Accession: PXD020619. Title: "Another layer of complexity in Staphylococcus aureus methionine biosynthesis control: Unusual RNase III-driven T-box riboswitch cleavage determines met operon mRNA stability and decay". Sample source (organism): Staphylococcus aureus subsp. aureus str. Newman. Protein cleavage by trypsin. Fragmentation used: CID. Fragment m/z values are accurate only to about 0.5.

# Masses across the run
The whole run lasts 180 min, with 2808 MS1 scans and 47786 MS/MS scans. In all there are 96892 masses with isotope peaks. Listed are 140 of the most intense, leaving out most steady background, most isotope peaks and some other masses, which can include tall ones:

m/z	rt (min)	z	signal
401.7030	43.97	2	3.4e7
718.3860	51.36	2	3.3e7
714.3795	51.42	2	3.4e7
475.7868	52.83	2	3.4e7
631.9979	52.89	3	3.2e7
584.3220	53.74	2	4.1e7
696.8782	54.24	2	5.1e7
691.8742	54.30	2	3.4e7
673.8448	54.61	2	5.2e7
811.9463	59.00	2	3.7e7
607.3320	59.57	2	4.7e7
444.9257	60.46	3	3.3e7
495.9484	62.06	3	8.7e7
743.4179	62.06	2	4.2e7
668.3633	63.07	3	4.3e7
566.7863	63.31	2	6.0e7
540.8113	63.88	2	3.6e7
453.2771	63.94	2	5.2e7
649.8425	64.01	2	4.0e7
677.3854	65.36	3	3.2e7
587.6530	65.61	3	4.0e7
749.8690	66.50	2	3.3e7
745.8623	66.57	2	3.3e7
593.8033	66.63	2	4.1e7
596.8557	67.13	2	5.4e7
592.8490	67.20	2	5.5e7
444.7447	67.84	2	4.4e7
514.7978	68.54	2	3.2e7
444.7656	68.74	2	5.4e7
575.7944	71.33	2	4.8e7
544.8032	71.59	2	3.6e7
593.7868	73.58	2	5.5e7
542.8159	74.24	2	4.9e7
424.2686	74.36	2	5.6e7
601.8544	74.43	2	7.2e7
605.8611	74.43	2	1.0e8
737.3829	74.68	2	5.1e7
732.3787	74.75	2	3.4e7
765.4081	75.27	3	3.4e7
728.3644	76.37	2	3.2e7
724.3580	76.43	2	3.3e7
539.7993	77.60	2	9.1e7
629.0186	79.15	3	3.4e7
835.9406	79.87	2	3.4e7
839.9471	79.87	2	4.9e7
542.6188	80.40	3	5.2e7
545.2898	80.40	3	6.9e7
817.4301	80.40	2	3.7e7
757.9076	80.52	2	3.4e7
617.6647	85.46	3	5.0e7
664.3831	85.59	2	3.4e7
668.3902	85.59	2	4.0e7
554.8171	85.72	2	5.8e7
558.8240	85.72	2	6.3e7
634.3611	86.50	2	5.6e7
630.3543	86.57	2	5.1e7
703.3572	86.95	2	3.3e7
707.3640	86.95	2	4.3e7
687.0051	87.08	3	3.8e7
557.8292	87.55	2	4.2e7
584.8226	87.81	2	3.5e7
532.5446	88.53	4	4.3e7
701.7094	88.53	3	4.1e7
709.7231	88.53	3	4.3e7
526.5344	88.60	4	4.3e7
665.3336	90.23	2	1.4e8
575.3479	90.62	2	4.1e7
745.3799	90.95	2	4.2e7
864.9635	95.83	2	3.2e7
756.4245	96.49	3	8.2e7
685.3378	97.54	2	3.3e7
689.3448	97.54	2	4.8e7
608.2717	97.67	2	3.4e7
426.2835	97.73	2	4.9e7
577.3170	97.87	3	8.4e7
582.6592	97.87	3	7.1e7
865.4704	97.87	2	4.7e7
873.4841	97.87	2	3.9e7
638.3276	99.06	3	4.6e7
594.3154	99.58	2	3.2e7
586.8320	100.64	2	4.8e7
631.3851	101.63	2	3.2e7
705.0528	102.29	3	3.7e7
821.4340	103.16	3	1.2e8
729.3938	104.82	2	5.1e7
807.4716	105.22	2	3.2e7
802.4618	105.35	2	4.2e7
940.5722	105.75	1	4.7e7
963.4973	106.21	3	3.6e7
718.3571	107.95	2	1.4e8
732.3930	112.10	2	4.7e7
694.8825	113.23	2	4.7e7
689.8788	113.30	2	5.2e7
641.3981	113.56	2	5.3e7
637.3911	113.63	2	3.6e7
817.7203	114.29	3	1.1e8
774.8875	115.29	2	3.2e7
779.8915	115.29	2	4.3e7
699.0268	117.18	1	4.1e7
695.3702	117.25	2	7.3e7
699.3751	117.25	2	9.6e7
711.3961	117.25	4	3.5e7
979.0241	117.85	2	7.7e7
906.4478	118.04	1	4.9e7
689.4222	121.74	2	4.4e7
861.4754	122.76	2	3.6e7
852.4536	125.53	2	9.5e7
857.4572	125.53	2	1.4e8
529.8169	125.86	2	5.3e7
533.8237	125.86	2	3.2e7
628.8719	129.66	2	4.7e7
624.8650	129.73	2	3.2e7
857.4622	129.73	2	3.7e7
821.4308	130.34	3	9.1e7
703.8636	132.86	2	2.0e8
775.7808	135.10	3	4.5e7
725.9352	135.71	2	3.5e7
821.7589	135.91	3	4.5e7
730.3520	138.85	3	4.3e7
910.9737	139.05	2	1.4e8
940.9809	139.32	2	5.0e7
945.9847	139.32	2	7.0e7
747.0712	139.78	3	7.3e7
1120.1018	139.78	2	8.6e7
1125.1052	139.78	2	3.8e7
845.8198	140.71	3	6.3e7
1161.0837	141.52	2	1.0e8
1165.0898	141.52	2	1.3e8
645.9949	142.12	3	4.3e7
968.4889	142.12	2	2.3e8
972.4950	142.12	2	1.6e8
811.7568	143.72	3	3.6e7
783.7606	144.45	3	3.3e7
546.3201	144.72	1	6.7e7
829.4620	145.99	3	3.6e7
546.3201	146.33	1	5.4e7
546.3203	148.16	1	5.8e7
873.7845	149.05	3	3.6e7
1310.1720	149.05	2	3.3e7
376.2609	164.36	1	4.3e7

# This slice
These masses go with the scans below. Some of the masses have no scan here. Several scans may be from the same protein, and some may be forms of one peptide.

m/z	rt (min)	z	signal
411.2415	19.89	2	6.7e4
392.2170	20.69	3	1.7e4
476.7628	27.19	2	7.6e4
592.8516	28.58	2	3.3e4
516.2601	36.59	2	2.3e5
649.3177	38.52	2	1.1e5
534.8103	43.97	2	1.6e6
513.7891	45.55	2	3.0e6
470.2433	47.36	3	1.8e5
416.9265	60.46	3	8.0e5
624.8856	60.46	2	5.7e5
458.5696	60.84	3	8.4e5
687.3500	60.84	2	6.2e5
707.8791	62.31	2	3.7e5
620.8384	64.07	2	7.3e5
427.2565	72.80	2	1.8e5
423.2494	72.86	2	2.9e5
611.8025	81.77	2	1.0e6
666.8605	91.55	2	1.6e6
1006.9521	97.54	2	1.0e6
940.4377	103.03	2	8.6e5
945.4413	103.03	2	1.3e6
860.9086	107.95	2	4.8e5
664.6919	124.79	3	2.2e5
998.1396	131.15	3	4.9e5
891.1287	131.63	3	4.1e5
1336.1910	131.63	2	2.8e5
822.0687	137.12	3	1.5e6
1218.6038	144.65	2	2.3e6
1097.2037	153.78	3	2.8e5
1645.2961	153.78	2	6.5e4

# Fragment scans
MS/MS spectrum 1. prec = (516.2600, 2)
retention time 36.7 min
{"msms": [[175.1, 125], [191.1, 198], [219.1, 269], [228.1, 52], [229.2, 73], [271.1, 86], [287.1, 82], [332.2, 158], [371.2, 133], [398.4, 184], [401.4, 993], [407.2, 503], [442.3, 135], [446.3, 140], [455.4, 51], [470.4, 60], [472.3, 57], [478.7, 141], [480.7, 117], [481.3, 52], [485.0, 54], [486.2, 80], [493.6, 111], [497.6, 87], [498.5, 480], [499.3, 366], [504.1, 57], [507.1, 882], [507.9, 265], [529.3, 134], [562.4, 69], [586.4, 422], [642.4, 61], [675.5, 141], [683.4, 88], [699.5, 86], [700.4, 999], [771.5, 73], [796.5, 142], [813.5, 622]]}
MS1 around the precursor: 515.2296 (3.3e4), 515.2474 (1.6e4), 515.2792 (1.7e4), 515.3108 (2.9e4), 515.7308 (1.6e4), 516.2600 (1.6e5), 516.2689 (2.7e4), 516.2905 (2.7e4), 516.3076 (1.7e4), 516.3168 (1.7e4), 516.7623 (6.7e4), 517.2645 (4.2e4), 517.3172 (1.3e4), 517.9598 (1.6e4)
Suggested sequence: AFINGSAGER[Label:13C(6)15N(4)] [very strong]
Peak annotations: 191.1 a2, 219.1 b2, 332.2 b3, 371.2 y3, 398.4 y8-H2O^2, 407.2 y8^2, 442.3 y4, 446.3 b4, 486.2 b5-NH3, 507.1 parent-H2O^2, 529.3 y5, 562.4 a6, 586.4 y6, 683.4 y7-NH3, 700.4 y7, 796.5 y8-NH3, 813.5 y8

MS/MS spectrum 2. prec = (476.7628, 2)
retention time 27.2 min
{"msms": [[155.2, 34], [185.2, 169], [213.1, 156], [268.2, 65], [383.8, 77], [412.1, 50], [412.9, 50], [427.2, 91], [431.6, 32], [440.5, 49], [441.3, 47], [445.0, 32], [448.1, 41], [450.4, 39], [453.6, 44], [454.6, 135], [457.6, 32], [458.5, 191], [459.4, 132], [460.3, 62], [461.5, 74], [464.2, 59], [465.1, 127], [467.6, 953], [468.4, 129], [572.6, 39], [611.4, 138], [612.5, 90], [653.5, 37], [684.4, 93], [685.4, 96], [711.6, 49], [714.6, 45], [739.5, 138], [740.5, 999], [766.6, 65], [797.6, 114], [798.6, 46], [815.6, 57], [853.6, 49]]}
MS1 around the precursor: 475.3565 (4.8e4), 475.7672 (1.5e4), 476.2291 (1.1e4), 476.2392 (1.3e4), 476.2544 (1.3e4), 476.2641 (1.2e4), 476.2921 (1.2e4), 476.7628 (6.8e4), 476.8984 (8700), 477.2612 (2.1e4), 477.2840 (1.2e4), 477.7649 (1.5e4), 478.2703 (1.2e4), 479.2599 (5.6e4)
Suggested sequence: VIENNDLK[Label:13C(6)15N(2)] [very strong]
Peak annotations: 155.2 y1, 185.2 a2, 213.1 b2, 268.2 y2, 467.6 parent-H2O^2, 611.4 y5, 685.4 b6, 740.5 y6, 853.6 y7

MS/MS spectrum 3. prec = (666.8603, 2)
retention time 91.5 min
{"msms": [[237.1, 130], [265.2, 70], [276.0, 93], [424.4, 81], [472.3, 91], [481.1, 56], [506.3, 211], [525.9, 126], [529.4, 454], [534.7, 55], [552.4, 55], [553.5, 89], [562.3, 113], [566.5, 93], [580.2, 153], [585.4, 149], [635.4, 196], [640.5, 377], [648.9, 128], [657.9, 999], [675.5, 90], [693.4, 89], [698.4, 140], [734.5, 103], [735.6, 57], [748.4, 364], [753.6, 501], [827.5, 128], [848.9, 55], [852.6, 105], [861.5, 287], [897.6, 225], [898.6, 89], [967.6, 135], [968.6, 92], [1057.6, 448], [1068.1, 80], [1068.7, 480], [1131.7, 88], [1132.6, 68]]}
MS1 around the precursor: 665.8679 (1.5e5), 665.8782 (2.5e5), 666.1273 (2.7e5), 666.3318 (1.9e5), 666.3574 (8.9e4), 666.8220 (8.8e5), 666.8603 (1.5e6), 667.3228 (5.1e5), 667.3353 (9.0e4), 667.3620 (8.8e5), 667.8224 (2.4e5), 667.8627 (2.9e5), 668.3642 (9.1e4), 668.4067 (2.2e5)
Suggested sequence: TYTDVLSEGVIK[Label:13C(6)15N(2)] [very strong]
Peak annotations: 237.1 a2, 265.2 b2, 424.4 y4, 481.1 b4, 525.9 y10-H2O^2, 552.4 a5, 553.5 y5, 562.3 b5-H2O, 580.2 b5, 640.5 y6, 657.9 parent-H2O^2, 675.5 b6-H2O, 693.4 b6, 753.6 y7, 852.6 y8, 967.6 y9, 968.6 y9+i, 1068.7 y10

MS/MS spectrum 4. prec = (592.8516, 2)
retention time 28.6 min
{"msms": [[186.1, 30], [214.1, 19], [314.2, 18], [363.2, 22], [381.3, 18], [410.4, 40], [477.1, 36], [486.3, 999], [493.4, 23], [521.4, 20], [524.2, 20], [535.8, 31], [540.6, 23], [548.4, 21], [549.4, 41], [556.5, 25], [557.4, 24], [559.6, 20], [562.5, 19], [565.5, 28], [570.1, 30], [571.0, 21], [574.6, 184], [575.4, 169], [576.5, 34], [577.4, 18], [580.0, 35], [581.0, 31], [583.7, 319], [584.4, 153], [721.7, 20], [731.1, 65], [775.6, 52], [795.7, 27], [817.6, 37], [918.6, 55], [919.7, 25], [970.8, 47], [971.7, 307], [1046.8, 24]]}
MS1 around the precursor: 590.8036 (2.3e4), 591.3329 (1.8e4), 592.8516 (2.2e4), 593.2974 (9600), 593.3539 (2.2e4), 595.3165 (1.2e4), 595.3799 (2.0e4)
Suggested sequence: NVPVNK[Label:13C(6)15N(2)]DAIAK[Label:13C(6)15N(2)] [very strong]
Peak annotations: 486.3 y9^2, 583.7 parent-H2O^2, 971.7 y9

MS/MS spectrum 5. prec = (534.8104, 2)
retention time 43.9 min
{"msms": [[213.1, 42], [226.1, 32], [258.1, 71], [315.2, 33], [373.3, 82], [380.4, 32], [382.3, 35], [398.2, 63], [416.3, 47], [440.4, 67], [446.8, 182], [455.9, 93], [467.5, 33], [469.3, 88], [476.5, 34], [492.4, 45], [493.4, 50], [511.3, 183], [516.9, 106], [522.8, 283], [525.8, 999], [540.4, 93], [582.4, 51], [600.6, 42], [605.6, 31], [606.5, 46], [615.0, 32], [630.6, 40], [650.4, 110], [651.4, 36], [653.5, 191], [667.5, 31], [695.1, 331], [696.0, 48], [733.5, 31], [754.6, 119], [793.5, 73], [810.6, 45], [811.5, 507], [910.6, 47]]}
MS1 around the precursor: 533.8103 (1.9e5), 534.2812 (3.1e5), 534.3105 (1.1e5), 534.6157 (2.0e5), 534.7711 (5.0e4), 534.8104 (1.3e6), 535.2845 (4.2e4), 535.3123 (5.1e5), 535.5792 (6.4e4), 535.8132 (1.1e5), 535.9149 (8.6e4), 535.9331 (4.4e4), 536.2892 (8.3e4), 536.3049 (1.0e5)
Suggested sequence: TGVGTIASGVAK[Label:13C(6)15N(2)] [very strong]
Peak annotations: 226.1 y2, 258.1 b3, 315.2 b4, 382.3 y4, 398.2 b5-H2O, 416.3 b5, 446.8 y10-H2O^2, 455.9 y10^2, 469.3 y5, 511.3 b6-H2O, 525.8 parent-H2O^2, 540.4 y6, 582.4 b7-H2O, 653.5 y7, 754.6 y8, 793.5 y9-H2O, 811.5 y9, 910.6 y10

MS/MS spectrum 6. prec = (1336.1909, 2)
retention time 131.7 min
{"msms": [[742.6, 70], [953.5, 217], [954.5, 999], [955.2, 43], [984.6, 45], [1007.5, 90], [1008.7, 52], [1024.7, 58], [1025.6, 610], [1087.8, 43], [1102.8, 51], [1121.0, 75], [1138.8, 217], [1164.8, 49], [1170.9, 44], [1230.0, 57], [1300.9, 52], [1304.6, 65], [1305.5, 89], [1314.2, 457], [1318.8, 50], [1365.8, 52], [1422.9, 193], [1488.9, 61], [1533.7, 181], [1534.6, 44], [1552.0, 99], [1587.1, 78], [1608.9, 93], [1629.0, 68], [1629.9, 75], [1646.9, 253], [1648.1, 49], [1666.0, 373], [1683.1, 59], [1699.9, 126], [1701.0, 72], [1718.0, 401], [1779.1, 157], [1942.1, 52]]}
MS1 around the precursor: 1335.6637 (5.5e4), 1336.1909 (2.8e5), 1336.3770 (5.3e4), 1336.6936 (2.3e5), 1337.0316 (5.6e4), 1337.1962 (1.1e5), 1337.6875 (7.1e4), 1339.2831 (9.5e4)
Suggested sequence: IVTSELSYLGGEGNLLAPDETVLDR[Label:13C(6)15N(4)] [very strong]
Peak annotations: 742.6 y6, 954.5 y8, 1007.5 y9-H2O, 1025.6 y9, 1102.8 b11-H2O, 1138.8 y10, 1170.9 y22-H2O^2, 1365.8 y12, 1422.9 y13, 1533.7 b15, 1534.6 b15+i, 1552.0 y14, 1608.9 y15, 1629.0 b16-H2O, 1629.9 b16-NH3, 1646.9 b16, 1648.1 b16+i, 1666.0 y16, 1699.9 b17-H2O, 1718.0 b17, 1779.1 y17, 1942.1 y18

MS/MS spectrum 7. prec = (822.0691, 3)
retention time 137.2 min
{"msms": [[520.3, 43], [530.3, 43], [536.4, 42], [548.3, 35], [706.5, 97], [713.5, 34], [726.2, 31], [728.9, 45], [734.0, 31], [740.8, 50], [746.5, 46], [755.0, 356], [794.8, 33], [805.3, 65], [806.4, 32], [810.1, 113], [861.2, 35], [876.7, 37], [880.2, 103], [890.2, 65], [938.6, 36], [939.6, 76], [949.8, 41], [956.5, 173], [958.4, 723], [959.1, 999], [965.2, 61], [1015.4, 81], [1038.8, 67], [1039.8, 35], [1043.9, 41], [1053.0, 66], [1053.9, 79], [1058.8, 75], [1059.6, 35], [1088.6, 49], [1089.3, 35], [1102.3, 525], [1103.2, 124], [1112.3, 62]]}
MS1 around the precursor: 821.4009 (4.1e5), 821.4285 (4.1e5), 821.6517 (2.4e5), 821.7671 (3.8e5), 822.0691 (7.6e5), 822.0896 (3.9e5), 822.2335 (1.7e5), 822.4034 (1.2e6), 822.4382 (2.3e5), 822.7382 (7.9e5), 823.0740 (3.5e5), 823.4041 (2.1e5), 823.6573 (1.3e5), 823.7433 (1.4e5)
Suggested sequence: QHVTDFDIPGEGEYAVGLFFSK[Label:13C(6)15N(2)] [strong]
Peak annotations: 536.4 y4, 706.5 y6 or y13^2, 713.5 b13^2, 755.0 y14^2, 876.7 y8, 880.2 b16^2, 956.5 b8, 965.2 b18^2, 1112.3 b20^2

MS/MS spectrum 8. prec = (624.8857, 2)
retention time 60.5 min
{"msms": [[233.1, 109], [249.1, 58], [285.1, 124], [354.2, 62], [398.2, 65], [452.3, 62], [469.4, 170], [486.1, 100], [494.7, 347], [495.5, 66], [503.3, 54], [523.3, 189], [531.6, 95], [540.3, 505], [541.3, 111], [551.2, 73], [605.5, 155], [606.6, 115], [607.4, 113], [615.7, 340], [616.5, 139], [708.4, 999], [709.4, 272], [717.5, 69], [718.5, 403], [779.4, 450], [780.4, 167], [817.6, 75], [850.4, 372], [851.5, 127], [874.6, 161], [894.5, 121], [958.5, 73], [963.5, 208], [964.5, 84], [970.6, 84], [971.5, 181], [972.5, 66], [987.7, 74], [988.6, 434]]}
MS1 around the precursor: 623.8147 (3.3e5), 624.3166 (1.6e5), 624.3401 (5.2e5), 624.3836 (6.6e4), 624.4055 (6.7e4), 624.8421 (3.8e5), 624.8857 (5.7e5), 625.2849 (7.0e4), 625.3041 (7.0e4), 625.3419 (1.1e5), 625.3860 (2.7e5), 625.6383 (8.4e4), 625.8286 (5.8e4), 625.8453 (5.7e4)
Suggested sequence: FINGVLSNIK[Label:13C(6)15N(2)]K[Label:13C(6)15N(2)] [very strong]
Peak annotations: 233.1 a2, 486.1 y9-H2O^2, 494.7 y9^2, 503.3 a5, 605.5 y5, 615.7 parent-H2O^2, 718.5 y6, 874.6 y8, 958.5 b9, 970.6 y9-H2O, 971.5 y9-NH3, 972.5 y9-NH3+i, 988.6 y9

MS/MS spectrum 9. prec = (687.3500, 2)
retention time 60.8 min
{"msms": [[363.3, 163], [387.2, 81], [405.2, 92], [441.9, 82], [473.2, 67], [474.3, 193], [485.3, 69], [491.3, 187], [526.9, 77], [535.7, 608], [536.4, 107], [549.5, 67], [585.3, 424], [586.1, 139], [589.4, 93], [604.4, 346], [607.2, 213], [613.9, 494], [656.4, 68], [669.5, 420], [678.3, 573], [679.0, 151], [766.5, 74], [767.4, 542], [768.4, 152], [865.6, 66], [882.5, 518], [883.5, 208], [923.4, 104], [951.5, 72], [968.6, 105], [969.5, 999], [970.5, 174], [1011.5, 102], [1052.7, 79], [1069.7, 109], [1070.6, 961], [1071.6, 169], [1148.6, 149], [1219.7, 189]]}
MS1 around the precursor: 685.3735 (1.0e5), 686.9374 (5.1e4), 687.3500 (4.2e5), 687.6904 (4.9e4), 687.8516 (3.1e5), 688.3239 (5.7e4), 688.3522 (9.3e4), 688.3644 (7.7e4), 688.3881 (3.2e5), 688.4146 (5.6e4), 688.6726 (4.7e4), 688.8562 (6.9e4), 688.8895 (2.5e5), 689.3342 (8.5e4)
Suggested sequence: FGVTSDYLQHAK[Label:13C(6)15N(2)] [very strong]
Peak annotations: 363.3 y3, 387.2 b4-H2O, 405.2 b4, 441.9 y7^2, 473.2 y4-H2O, 474.3 b5-H2O or y4-NH3, 485.3 y8^2, 491.3 y4, 526.9 y9-H2O^2, 535.7 y9^2, 585.3 y10^2, 589.4 b6-H2O, 604.4 y5, 607.2 b6, 613.9 y11^2, 678.3 parent-H2O^2, 767.4 y6, 768.4 y6+i, 882.5 y7, 951.5 y8-H2O, 969.5 y8, 970.5 y8+i, 1011.5 b9, 1052.7 y9-H2O, 1070.6 y9, 1071.6 y9+i, 1148.6 b10, 1219.7 b11

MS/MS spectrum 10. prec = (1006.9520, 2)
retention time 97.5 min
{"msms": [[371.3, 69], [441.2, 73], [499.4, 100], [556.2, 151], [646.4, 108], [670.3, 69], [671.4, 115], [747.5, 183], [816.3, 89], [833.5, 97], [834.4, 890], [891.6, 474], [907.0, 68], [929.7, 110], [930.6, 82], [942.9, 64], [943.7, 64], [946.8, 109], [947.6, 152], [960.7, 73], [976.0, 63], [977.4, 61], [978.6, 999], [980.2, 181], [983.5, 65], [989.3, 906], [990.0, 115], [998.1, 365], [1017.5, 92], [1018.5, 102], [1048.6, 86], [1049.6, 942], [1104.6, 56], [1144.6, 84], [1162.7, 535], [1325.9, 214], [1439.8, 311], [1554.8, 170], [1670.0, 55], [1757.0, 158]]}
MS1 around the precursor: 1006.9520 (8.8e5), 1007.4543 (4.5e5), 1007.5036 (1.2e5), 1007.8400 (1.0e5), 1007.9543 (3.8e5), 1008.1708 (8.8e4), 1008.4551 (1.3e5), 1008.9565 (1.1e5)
Suggested sequence: QQSDDNYLASGSTFQWR[Label:13C(6)15N(4)] [very strong]
Peak annotations: 371.3 y2, 441.2 b4-H2O, 499.4 y3, 556.2 b5-H2O, 646.4 y4, 670.3 b6-H2O, 671.4 b6-NH3, 747.5 y5, 833.5 b7-H2O, 834.4 b7-NH3 or y6, 891.6 y7, 942.9 y16^2, 947.6 b8-NH3, 960.7 y8-H2O, 978.6 y8, 998.1 parent-H2O^2, 1017.5 b9-H2O, 1018.5 b9-NH3, 1049.6 y9, 1104.6 b10-H2O, 1144.6 y10-H2O, 1162.7 y10, 1325.9 y11, 1439.8 y12, 1554.8 y13, 1670.0 y14, 1757.0 y15

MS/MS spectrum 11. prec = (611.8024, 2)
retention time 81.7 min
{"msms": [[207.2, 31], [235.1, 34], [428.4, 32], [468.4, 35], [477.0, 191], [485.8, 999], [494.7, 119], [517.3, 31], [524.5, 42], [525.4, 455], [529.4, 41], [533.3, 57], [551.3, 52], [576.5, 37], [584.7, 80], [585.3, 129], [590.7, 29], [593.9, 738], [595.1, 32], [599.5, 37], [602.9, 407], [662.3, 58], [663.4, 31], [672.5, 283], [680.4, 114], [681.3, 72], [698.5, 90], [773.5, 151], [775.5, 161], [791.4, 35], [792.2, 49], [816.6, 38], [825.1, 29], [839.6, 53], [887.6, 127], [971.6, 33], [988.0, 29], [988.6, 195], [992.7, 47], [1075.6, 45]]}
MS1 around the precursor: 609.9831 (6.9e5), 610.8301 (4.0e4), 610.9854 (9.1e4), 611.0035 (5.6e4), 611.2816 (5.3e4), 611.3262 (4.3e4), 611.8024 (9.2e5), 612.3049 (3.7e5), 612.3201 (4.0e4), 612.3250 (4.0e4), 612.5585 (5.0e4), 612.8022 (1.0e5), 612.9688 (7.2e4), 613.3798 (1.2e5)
Suggested sequence: FSTNTFPSWK[Label:13C(6)15N(2)] [very strong]
Peak annotations: 207.2 a2, 235.1 b2, 428.4 y3, 485.8 y8-H2O^2, 494.7 y8^2, 525.4 y4, 533.3 b5-H2O, 551.3 b5, 602.9 parent-H2O^2, 672.5 y5, 680.4 b6-H2O, 698.5 b6, 773.5 y6, 887.6 y7, 971.6 y8-NH3, 988.6 y8, 1075.6 y9

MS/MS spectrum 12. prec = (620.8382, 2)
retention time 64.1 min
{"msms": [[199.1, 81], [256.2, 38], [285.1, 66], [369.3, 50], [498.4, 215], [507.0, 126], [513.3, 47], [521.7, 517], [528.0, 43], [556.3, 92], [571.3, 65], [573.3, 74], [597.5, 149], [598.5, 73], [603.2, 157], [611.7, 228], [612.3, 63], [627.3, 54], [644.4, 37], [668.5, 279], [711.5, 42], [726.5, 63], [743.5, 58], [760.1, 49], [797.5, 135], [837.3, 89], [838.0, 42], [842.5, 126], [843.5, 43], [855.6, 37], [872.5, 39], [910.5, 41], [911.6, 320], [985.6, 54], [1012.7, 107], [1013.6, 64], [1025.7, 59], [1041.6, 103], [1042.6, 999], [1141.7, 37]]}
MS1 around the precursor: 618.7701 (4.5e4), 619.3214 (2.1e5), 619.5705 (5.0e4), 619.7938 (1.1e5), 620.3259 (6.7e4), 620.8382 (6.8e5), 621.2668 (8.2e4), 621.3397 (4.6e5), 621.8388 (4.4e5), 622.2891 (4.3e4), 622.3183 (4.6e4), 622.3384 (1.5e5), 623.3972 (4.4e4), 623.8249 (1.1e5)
Suggested sequence: VVMNEAVELTK[Label:13C(6)15N(2)] [very strong]
Peak annotations: 199.1 b2, 256.2 y2, 369.3 y3, 498.4 y4, 521.7 y9^2, 556.3 b5-NH3, 571.3 y10^2, 573.3 b5, 597.5 y5, 598.5 y5+i, 611.7 parent-H2O^2, 627.3 b6-NH3, 644.4 b6, 668.5 y6, 726.5 b7-NH3, 743.5 b7, 797.5 y7, 855.6 b8-NH3, 872.5 b8, 911.6 y8, 985.6 b9, 1025.7 y9-NH3, 1042.6 y9, 1141.7 y10

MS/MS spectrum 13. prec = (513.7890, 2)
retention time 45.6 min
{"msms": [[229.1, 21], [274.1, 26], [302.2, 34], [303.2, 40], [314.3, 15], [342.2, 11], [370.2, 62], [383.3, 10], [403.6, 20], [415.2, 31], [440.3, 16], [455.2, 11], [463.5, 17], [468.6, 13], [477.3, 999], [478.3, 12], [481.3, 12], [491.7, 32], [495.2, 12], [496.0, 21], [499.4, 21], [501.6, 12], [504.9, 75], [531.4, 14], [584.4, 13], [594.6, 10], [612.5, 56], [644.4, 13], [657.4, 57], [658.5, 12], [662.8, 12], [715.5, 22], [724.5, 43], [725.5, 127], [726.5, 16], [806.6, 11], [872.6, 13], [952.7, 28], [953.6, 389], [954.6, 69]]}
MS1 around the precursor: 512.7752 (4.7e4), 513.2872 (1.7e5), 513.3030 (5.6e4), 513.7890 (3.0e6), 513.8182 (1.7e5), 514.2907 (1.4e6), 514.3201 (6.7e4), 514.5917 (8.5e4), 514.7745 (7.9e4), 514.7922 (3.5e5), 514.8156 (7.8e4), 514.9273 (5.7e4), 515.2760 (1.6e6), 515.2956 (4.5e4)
Suggested sequence: GAIAGELPYK[Label:13C(6)15N(2)] [very weak]
Peak annotations: 370.2 b5, 415.2 y3, 499.4 b6, 504.9 parent-H2O^2, 612.5 b7, 657.4 y5, 658.5 y5+i

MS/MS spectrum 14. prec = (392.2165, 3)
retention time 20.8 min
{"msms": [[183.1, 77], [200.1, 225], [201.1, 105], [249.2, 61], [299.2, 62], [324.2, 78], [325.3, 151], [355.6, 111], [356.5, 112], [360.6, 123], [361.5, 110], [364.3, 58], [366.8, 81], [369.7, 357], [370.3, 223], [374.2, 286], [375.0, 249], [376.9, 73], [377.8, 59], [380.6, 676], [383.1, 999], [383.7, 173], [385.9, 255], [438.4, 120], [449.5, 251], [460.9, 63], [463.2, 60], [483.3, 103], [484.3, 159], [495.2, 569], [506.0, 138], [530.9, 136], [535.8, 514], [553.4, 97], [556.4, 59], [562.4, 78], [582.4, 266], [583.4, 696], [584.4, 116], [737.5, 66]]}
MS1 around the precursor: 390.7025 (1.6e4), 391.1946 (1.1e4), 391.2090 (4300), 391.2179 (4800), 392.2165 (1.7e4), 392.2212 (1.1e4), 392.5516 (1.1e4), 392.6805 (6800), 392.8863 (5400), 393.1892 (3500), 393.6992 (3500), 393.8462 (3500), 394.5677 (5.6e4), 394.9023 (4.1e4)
Suggested sequence: NANK[Label:13C(6)15N(2)]DADIAVK[Label:13C(6)15N(2)] [strong]
Peak annotations: 325.3 y3, 369.7 b7^2, 370.3 y7^2, 438.4 y4 or y8^2, 495.2 y9^2, 530.9 y10^2, 553.4 y5, 737.5 b7

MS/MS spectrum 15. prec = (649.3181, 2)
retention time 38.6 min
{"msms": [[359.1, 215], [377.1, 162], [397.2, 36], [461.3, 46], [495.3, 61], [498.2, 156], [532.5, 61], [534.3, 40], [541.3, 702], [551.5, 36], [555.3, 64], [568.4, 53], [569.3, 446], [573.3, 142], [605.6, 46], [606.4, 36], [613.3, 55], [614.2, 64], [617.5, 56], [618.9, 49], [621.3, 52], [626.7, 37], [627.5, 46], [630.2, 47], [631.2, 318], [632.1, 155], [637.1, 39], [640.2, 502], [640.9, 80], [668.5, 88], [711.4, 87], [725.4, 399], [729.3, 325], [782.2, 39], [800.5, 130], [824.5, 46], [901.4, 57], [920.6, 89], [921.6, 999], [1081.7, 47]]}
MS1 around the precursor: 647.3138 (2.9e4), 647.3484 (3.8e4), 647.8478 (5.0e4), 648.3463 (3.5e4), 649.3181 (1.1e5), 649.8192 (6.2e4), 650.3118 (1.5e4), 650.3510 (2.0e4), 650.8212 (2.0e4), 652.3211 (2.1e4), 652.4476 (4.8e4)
Suggested sequence: DTC[Carbamidomethyl]PVGVATQNK[Label:13C(6)15N(2)] [very strong]
Peak annotations: 359.1 b3-H2O, 377.1 b3, 397.2 y3, 461.3 y9^2, 498.2 y4, 541.3 y10^2, 555.3 b5-H2O, 569.3 y5, 573.3 b5, 630.2 b6, 640.2 parent-H2O^2, 668.5 y6, 711.4 b7-H2O, 725.4 y7, 729.3 b7, 800.5 b8, 824.5 y8, 901.4 b9, 921.6 y9

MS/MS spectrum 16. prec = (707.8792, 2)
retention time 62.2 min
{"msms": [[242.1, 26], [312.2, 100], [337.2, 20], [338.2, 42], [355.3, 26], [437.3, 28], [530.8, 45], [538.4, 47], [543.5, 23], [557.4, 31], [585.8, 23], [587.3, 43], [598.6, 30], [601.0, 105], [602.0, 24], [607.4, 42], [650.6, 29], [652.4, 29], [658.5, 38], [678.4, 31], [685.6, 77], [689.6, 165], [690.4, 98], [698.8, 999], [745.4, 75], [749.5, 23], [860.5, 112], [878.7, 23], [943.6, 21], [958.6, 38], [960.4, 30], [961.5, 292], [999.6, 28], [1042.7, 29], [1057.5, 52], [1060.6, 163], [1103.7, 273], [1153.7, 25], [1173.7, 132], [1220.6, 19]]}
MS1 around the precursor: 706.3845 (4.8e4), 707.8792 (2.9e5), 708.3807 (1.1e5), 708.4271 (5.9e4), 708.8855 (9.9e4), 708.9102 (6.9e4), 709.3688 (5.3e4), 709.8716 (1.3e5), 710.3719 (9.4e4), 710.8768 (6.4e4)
Suggested sequence: QIIVTDSTSDLSK[Label:13C(6)15N(2)] [very strong]
Peak annotations: 437.3 b4-NH3, 530.8 y10^2, 538.4 b5-NH3, 557.4 y5, 652.4 b6-H2O, 658.5 y6, 698.8 parent-H2O^2, 745.4 y7, 860.5 y8, 943.6 y9-H2O, 961.5 y9, 1060.6 y10 or b10, 1173.7 y11 or b11

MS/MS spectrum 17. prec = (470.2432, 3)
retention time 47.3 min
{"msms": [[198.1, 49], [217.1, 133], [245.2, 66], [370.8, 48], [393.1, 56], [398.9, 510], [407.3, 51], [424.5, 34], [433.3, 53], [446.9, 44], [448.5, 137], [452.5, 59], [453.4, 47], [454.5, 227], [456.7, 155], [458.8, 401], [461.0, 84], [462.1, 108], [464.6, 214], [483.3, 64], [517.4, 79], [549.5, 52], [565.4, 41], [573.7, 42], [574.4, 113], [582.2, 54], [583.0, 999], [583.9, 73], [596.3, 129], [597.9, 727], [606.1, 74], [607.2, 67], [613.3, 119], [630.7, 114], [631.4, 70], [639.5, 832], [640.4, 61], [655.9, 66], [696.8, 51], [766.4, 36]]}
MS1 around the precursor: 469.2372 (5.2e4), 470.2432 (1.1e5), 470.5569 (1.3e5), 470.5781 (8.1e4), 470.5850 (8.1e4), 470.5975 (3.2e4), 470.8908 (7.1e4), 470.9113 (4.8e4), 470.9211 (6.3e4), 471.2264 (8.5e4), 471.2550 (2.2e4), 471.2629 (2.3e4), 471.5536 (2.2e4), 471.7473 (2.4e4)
Suggested sequence: MLMHNGEINTIK[Label:13C(6)15N(2)] [very strong]
Peak annotations: 217.1 a2, 245.2 b2, 407.3 b7^2, 448.5 y8^2, 464.6 parent-H2O^3, 483.3 y4, 517.4 y9^2, 583.0 y10^2, 596.3 y5, 639.5 y11^2

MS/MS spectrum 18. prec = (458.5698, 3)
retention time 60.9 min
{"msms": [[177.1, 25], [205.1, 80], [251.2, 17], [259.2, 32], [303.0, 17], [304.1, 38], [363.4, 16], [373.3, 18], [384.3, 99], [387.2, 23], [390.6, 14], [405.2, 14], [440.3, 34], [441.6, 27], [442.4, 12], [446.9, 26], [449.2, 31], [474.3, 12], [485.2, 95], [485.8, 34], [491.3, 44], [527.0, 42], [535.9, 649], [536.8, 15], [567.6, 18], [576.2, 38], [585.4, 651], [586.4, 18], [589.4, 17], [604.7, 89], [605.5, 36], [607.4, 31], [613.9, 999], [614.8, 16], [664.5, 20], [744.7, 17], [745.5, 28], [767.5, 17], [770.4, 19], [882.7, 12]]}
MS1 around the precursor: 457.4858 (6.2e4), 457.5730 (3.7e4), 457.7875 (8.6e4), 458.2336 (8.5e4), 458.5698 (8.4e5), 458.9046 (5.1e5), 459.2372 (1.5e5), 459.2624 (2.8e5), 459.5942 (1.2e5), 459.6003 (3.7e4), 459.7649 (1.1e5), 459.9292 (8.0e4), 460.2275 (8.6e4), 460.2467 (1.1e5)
The same neutral mass as scan 9, at another charge and at about the same time. The peaks in common include scan 9's b6, y4, y8^2, y9^2, y10^2 and y11^2.
Suggested sequence: FGVTSDYLQHAK[Label:13C(6)15N(2)] [very strong]
Peak annotations: 177.1 a2, 205.1 b2, 384.3 y6^2, 387.2 b4-H2O, 485.2 y8^2, 491.3 y4, 527.0 y9-H2O^2, 535.9 y9^2, 585.4 y10^2, 604.7 y5 or y11-H2O^2, 607.4 b6, 613.9 y11^2

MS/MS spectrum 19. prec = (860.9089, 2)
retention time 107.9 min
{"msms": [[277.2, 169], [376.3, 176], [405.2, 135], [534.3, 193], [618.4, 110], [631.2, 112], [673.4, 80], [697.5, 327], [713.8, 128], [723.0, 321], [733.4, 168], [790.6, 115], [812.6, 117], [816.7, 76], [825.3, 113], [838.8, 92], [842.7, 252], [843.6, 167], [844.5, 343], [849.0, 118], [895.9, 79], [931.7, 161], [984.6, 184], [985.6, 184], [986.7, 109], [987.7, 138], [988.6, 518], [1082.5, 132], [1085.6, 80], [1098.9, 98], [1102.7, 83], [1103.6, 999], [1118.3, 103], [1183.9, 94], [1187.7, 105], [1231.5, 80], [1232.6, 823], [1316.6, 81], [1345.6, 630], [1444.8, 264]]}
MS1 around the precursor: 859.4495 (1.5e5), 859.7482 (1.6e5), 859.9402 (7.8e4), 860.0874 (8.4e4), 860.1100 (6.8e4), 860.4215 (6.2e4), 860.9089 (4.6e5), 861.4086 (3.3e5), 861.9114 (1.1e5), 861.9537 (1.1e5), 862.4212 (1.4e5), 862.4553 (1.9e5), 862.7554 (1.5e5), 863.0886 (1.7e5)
Suggested sequence: YLVLEDGSFYEGYR[Label:13C(6)15N(4)] [very strong]
Peak annotations: 277.2 b2, 376.3 b3, 405.2 y3, 534.3 y4, 618.4 b5, 673.4 y11^2, 697.5 y5, 723.0 y12^2, 733.4 b6, 790.6 b7, 844.5 y6, 931.7 y7, 988.6 y8, 1085.6 y9-H2O, 1103.6 y9, 1187.7 b10, 1232.6 y10, 1316.6 b11, 1345.6 y11, 1444.8 y12

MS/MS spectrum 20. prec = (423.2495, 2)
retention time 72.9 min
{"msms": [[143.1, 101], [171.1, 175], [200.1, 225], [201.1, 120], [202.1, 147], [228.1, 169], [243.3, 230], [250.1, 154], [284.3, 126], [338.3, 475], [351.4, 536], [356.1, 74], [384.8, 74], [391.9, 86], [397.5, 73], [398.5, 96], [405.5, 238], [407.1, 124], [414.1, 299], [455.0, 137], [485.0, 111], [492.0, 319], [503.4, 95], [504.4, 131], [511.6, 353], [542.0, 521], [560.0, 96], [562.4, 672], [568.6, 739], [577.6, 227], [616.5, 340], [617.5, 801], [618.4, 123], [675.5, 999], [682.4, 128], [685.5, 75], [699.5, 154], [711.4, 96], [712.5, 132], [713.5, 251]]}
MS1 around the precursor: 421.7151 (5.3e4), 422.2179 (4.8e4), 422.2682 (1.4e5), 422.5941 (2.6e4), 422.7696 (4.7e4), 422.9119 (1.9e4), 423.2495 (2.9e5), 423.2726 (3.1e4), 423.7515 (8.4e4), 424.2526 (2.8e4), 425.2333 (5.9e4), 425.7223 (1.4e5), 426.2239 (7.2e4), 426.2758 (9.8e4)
Suggested sequence: GLIGNLMK [strong]
Peak annotations: 143.1 a2, 171.1 b2, 284.3 b3, 338.3 y6^2, 414.1 parent-H2O^2, 562.4 y5, 568.6 b6, 675.5 y6, 682.4 b7-NH3, 699.5 b7

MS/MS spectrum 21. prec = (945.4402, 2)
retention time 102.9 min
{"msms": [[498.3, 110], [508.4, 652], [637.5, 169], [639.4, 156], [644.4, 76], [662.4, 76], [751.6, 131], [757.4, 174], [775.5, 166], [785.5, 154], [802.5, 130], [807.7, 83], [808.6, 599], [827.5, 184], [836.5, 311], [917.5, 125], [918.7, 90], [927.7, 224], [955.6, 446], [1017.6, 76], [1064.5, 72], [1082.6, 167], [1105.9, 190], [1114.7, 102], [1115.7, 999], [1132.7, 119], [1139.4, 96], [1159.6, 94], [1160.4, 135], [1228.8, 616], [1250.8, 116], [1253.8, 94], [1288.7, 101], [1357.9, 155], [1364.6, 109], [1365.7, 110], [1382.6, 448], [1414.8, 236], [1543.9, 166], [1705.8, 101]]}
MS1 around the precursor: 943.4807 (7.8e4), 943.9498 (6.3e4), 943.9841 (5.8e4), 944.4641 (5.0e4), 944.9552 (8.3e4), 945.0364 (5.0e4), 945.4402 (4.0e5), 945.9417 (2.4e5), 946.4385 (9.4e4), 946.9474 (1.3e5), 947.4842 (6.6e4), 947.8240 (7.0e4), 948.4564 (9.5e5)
Suggested sequence: SMQEGELC[Carbamidomethyl]FGNEPLLR[Label:13C(6)15N(4)] [very strong]
Peak annotations: 508.4 y4, 637.5 y5, 644.4 b6-H2O, 662.4 b6, 751.6 y6, 757.4 b7-H2O, 775.5 b7, 808.6 y7, 827.5 y14-H2O^2, 836.5 y14^2, 917.5 b8-H2O, 918.7 b8-H2O+i, 955.6 y8, 1064.5 b9-H2O, 1082.6 b9, 1115.7 y9, 1139.4 b10, 1228.8 y10, 1253.8 b11, 1357.9 y11, 1364.6 b12-H2O, 1365.7 b12-NH3, 1382.6 b12, 1414.8 y12, 1543.9 y13, 1705.8 b15

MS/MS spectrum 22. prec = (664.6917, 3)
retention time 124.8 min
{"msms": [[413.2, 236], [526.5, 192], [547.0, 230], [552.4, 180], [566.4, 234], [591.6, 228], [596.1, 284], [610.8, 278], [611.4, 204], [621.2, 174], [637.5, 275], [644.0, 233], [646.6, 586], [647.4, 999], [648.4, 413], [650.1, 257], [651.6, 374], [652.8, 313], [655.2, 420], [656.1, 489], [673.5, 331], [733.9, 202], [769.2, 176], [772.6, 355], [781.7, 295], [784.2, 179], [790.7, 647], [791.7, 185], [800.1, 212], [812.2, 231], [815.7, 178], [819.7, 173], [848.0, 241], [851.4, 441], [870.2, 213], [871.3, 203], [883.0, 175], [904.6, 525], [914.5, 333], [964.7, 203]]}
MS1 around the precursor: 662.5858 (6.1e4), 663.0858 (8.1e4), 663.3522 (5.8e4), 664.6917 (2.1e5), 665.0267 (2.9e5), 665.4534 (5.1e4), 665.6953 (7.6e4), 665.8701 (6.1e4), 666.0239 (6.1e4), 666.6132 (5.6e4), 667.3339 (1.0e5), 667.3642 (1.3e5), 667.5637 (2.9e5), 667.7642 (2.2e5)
Suggested sequence: HVADTMPVIQQVFIDIR[Label:13C(6)15N(4)] [very strong]
Peak annotations: 413.2 y3, 526.5 y4, 547.0 b10^2, 610.8 b11^2, 621.2 y10^2, 655.2 b6, 673.5 y5, 733.9 b13^2, 772.6 y6, 790.7 b14^2, 848.0 b15^2, 851.4 b8, 904.6 b16^2, 964.7 b9

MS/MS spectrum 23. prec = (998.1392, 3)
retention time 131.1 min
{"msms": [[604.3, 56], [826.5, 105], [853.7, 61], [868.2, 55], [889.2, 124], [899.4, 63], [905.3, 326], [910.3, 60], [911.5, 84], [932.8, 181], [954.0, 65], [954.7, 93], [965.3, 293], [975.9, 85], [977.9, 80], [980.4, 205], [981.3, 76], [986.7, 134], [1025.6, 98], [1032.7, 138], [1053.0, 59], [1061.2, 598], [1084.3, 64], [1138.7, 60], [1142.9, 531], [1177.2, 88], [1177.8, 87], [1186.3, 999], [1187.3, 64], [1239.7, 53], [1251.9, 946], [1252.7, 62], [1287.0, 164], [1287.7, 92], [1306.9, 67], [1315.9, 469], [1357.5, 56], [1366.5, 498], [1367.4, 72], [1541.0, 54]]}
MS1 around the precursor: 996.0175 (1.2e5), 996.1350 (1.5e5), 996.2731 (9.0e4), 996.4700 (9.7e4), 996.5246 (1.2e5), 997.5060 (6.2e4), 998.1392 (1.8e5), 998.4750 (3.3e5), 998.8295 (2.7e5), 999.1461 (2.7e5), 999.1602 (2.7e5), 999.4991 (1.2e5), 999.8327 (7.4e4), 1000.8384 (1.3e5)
Suggested sequence: FNTGAMSYGSISAEAHETLAQAMNQLGGK[Label:13C(6)15N(2)] [strong]; alternatively FNTGAMSYGSISAEAHETLAQAMNQIGGK[Label:13C(6)15N(2)] [very weak]
These differ only by I and L, which have the same mass.
Peak annotations, taking the likeliest candidate: 604.3 b6-H2O, 826.5 y8, 853.7 y16^2, 889.2 y17^2, 911.5 b9-H2O or y27^3, 932.8 y18^2, 954.7 y9, 975.9 b19-H2O^2 or b19-NH3^2, 980.4 y19-H2O^2 or y19-NH3^2, 1025.6 y10, 1032.7 y20^2, 1061.2 y21^2, 1084.3 b21^2, 1138.7 y11, 1142.9 y22^2, 1186.3 y23^2, 1239.7 y12, 1251.9 y24^2, 1287.0 y25^2, 1287.7 b13, 1315.9 y26^2, 1357.5 y27-H2O^2, 1366.5 y27^2

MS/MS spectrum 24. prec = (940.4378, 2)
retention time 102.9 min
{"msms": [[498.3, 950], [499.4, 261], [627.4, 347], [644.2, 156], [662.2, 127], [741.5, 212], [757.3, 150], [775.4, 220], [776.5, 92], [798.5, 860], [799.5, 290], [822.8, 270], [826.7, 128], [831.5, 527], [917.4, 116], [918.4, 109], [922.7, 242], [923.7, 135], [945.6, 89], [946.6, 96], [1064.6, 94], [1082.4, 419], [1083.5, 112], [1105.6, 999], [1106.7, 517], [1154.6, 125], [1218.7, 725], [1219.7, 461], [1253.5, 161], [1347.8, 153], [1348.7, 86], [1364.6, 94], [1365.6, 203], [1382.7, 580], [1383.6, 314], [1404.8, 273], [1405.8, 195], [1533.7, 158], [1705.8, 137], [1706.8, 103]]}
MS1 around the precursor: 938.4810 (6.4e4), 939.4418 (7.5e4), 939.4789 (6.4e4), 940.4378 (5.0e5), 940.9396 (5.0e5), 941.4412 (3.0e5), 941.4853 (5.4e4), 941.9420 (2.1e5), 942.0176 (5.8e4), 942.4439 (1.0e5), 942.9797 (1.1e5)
Compared with scan 21, the neutral mass is about 10.00 Da lighter. Recurring here: that scan's b6, b7, b9, b11, b12 and b15. Moved by the same mass: scan 21's y4 to 498.3, y5 to 627.4, y6 to 741.5, y7 to 798.5, y8 to 945.6.
Suggested sequence: SMQEGELC[Carbamidomethyl]FGNEPLLR [very strong]
Peak annotations: 498.3 y4, 499.4 y4+i, 627.4 y5, 644.2 b6-H2O, 662.2 b6, 741.5 y6, 757.3 b7-H2O, 775.4 b7, 776.5 b7+i, 798.5 y7, 799.5 y7+i, 831.5 y14^2, 917.4 b8-H2O, 945.6 y8, 1082.4 b9, 1083.5 b9+i, 1105.6 y9, 1106.7 y9+i, 1218.7 y10, 1219.7 y10+i, 1253.5 b11, 1347.8 y11, 1348.7 y11+i, 1364.6 b12-H2O, 1365.6 b12-NH3, 1382.7 b12, 1383.6 b12+i, 1404.8 y12, 1405.8 y12+i, 1533.7 y13, 1705.8 b15, 1706.8 b15+i

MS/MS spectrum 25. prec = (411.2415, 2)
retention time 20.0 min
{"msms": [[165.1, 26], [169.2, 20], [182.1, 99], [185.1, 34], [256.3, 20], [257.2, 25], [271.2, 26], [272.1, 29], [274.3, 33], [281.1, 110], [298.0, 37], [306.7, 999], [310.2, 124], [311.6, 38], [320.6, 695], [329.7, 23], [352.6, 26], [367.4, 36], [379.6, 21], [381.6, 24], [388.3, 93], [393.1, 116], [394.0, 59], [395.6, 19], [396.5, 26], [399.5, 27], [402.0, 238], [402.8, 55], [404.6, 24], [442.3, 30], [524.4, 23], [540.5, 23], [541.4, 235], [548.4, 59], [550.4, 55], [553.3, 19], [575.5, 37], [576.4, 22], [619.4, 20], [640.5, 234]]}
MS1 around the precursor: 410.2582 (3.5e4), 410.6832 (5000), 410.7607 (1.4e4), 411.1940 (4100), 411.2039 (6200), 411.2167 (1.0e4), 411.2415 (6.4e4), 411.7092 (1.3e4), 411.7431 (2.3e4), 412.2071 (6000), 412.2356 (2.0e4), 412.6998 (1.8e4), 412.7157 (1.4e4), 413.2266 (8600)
Suggested sequence: HK[Label:13C(6)15N(2)]PAVVY [strong]
Peak annotations: 182.1 y1, 256.3 b2-H2O, 257.2 b2-NH3, 274.3 b2, 281.1 y2, 320.6 b6^2, 402.0 parent-H2O^2, 442.3 b4, 524.4 b5-NH3, 541.4 b5, 548.4 y5, 640.5 b6

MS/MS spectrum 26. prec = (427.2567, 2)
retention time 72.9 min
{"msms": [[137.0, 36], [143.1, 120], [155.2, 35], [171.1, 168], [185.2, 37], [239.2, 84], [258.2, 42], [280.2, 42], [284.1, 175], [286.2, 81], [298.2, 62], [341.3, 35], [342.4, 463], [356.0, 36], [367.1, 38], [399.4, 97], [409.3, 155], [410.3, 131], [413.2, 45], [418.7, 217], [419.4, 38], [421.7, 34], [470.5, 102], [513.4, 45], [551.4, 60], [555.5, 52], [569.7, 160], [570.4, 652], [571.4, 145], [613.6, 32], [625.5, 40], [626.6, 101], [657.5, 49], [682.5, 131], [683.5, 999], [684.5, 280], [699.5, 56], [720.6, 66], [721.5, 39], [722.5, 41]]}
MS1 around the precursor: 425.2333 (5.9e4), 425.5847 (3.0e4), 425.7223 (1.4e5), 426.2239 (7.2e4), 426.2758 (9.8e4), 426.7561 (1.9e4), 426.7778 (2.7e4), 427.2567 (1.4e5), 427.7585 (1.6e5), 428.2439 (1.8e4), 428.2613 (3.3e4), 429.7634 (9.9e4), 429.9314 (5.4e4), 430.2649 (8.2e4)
Compared with scan 20, this peptide measures about 8.01 Da heavier. The peaks in common include that scan's b3 and b7. Shifted by that mass, divided by the ion's charge: that scan's y5 to 570.4, y6 to 683.5, y6^2 to 342.4.
Suggested sequence: GLIGNLMK[Label:13C(6)15N(2)] [very strong]
Peak annotations: 143.1 a2, 155.2 y1, 284.1 b3, 286.2 y2, 341.3 b4, 342.4 y6^2, 399.4 y3, 418.7 parent-H2O^2, 513.4 y4, 551.4 b6-NH3, 570.4 y5, 571.4 y5+i, 682.5 b7-NH3, 683.5 y6, 684.5 y6+i, 699.5 b7

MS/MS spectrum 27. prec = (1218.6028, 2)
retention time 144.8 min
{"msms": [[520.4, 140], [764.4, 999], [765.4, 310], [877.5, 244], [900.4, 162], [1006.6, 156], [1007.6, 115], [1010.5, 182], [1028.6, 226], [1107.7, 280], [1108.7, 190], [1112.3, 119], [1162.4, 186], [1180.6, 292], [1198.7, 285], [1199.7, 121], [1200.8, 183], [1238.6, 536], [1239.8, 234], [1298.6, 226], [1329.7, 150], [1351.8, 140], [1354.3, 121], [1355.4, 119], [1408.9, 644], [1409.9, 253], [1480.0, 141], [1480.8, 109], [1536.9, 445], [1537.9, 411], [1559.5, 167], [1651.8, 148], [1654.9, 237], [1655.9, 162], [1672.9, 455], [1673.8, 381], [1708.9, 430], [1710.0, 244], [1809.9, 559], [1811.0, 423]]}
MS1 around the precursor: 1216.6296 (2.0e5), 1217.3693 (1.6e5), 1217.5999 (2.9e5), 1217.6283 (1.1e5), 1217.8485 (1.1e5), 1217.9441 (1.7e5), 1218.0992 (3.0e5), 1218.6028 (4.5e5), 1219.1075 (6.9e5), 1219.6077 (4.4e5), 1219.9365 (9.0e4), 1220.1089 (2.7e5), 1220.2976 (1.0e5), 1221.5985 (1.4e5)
Suggested sequence: GGVGADGITGDGAGIMTEIPFAFFK[Label:13C(6)15N(2)] [very strong]
Peak annotations: 520.4 y4, 764.4 y6, 765.4 y6+i, 877.5 y7, 900.4 b11, 1006.6 y8, 1007.6 y8+i, 1010.5 b13-H2O, 1028.6 b13, 1107.7 y9, 1108.7 y9+i, 1112.3 y22^2, 1180.6 b15-H2O, 1198.7 b15, 1199.7 b15+i, 1238.6 y10, 1239.8 y10+i, 1329.7 b16, 1351.8 y11, 1408.9 y12, 1409.9 y12+i, 1480.0 y13, 1480.8 y13+i, 1536.9 y14, 1537.9 y14+i, 1651.8 y15, 1654.9 b19-H2O, 1655.9 b19-H2O+i, 1672.9 b19, 1673.8 b19+i, 1708.9 y16, 1710.0 y16+i, 1809.9 y17, 1811.0 y17+i

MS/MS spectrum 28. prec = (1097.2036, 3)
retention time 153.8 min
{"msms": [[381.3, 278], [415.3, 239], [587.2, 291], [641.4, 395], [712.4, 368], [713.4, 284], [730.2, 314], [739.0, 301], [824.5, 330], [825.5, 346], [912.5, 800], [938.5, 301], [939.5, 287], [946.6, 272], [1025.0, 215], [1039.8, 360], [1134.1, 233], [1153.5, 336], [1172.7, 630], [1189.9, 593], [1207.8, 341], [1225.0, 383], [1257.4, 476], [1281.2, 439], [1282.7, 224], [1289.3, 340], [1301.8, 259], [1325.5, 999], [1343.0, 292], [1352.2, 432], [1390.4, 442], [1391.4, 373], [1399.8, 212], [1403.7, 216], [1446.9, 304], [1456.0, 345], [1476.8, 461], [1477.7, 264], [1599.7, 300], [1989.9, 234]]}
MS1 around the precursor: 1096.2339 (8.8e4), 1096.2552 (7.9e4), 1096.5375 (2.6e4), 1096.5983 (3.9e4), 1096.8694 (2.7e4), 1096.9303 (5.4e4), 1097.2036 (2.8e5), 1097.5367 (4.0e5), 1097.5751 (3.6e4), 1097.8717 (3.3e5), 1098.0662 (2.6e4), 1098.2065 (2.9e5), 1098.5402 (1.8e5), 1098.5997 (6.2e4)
Suggested sequence: VFQIVDEDGSDSAIVDNALEFLSLAMEPEK[Label:13C(6)15N(2)] [strong]
Peak annotations: 381.3 y3, 587.2 y10^2, 641.4 y5, 712.4 y6, 739.0 b14^2, 825.5 y7, 912.5 y8, 938.5 b18^2, 946.6 b8, 1172.7 y10, 1189.9 b22^2, 1301.8 y11, 1325.5 b25^2, 1352.2 y25^2, 1476.8 b14, 1477.7 b14+i, 1599.7 y14

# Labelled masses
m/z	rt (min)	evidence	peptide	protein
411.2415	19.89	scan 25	HK[Label:13C(6)15N(2)]PAVVY	gltB
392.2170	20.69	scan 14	NANK[Label:13C(6)15N(2)]DADIAVK[Label:13C(6)15N(2)]	gltB
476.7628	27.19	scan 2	VIENNDLK[Label:13C(6)15N(2)]	gltB
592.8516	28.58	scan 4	NVPVNK[Label:13C(6)15N(2)]DAIAK[Label:13C(6)15N(2)]	gltB
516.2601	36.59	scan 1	AFINGSAGER[Label:13C(6)15N(4)]	gltB
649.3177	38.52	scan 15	DTC[Carbamidomethyl]PVGVATQNK[Label:13C(6)15N(2)]	gltB
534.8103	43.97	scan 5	TGVGTIASGVAK[Label:13C(6)15N(2)]	gltB
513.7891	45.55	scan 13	GAIAGELPYK[Label:13C(6)15N(2)] (only a guess)	gltB, if the peptide is right
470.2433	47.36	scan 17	MLMHNGEINTIK[Label:13C(6)15N(2)]	gltB
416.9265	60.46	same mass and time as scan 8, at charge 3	FINGVLSNIK[Label:13C(6)15N(2)]K[Label:13C(6)15N(2)]	nusB
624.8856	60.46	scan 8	FINGVLSNIK[Label:13C(6)15N(2)]K[Label:13C(6)15N(2)]	nusB
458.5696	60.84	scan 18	FGVTSDYLQHAK[Label:13C(6)15N(2)]	gltB
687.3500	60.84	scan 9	FGVTSDYLQHAK[Label:13C(6)15N(2)]	gltB
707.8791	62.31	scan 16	QIIVTDSTSDLSK[Label:13C(6)15N(2)]	SAV1425
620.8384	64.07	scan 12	VVMNEAVELTK[Label:13C(6)15N(2)]	nusB
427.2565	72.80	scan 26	GLIGNLMK[Label:13C(6)15N(2)]	SAV1425
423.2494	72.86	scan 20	GLIGNLMK	SAV1425
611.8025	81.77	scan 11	FSTNTFPSWK[Label:13C(6)15N(2)]	gltB
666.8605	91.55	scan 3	TYTDVLSEGVIK[Label:13C(6)15N(2)]	gltB
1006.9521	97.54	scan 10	QQSDDNYLASGSTFQWR[Label:13C(6)15N(4)]	gltB
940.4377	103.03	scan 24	SMQEGELC[Carbamidomethyl]FGNEPLLR	nadC
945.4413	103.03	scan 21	SMQEGELC[Carbamidomethyl]FGNEPLLR[Label:13C(6)15N(4)]	nadC
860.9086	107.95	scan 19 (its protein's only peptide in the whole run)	YLVLEDGSFYEGYR[Label:13C(6)15N(4)]	pyrC (rests on one peptide)
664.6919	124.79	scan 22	HVADTMPVIQQVFIDIR[Label:13C(6)15N(4)]	gltB
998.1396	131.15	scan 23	FNTGAMSYGSISAEAHETLAQAMNQLGGK[Label:13C(6)15N(2)]	gltB
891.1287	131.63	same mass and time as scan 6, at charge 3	IVTSELSYLGGEGNLLAPDETVLDR[Label:13C(6)15N(4)]	gltB
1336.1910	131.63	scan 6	IVTSELSYLGGEGNLLAPDETVLDR[Label:13C(6)15N(4)]	gltB
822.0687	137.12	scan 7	QHVTDFDIPGEGEYAVGLFFSK[Label:13C(6)15N(2)]	gltB
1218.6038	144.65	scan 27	GGVGADGITGDGAGIMTEIPFAFFK[Label:13C(6)15N(2)]	gltB
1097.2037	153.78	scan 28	VFQIVDEDGSDSAIVDNALEFLSLAMEPEK[Label:13C(6)15N(2)]	gltB
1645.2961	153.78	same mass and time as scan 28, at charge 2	VFQIVDEDGSDSAIVDNALEFLSLAMEPEK[Label:13C(6)15N(2)]	gltB

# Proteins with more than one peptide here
- Scans 1, 2, 3, 4, 5, 6, 7, 9, 10, 11, 14, 15, 17, 18, 22, 23, 25, 27 and 28: 18 peptides of Glutamate synthase, large subunit (gltB, A0A0H3KEH4). These scans cover residues 51-97, 125-152, 223-232, 239-250, 275-304, 411-418, 526-550, 697-708, 764-780, 850-878, 912-923, 986-996, 1001-1012, 1108-1119, 1330-1339 and 1493-1499 of its 1499 residues. Scan 13 may belong here too.
- Scans 8 and 12: 2 peptides of Transcription antitermination protein NusB (nusB, A6QH69). These scans cover residues 99-109 and 119-129 of its 129 residues.
- Scans 16, 20 and 26: 2 peptides of DegV domain-containing protein SAV1425 (SAV1425, P67370). These scans cover residues 4-16 and 176-183 of its 279 residues.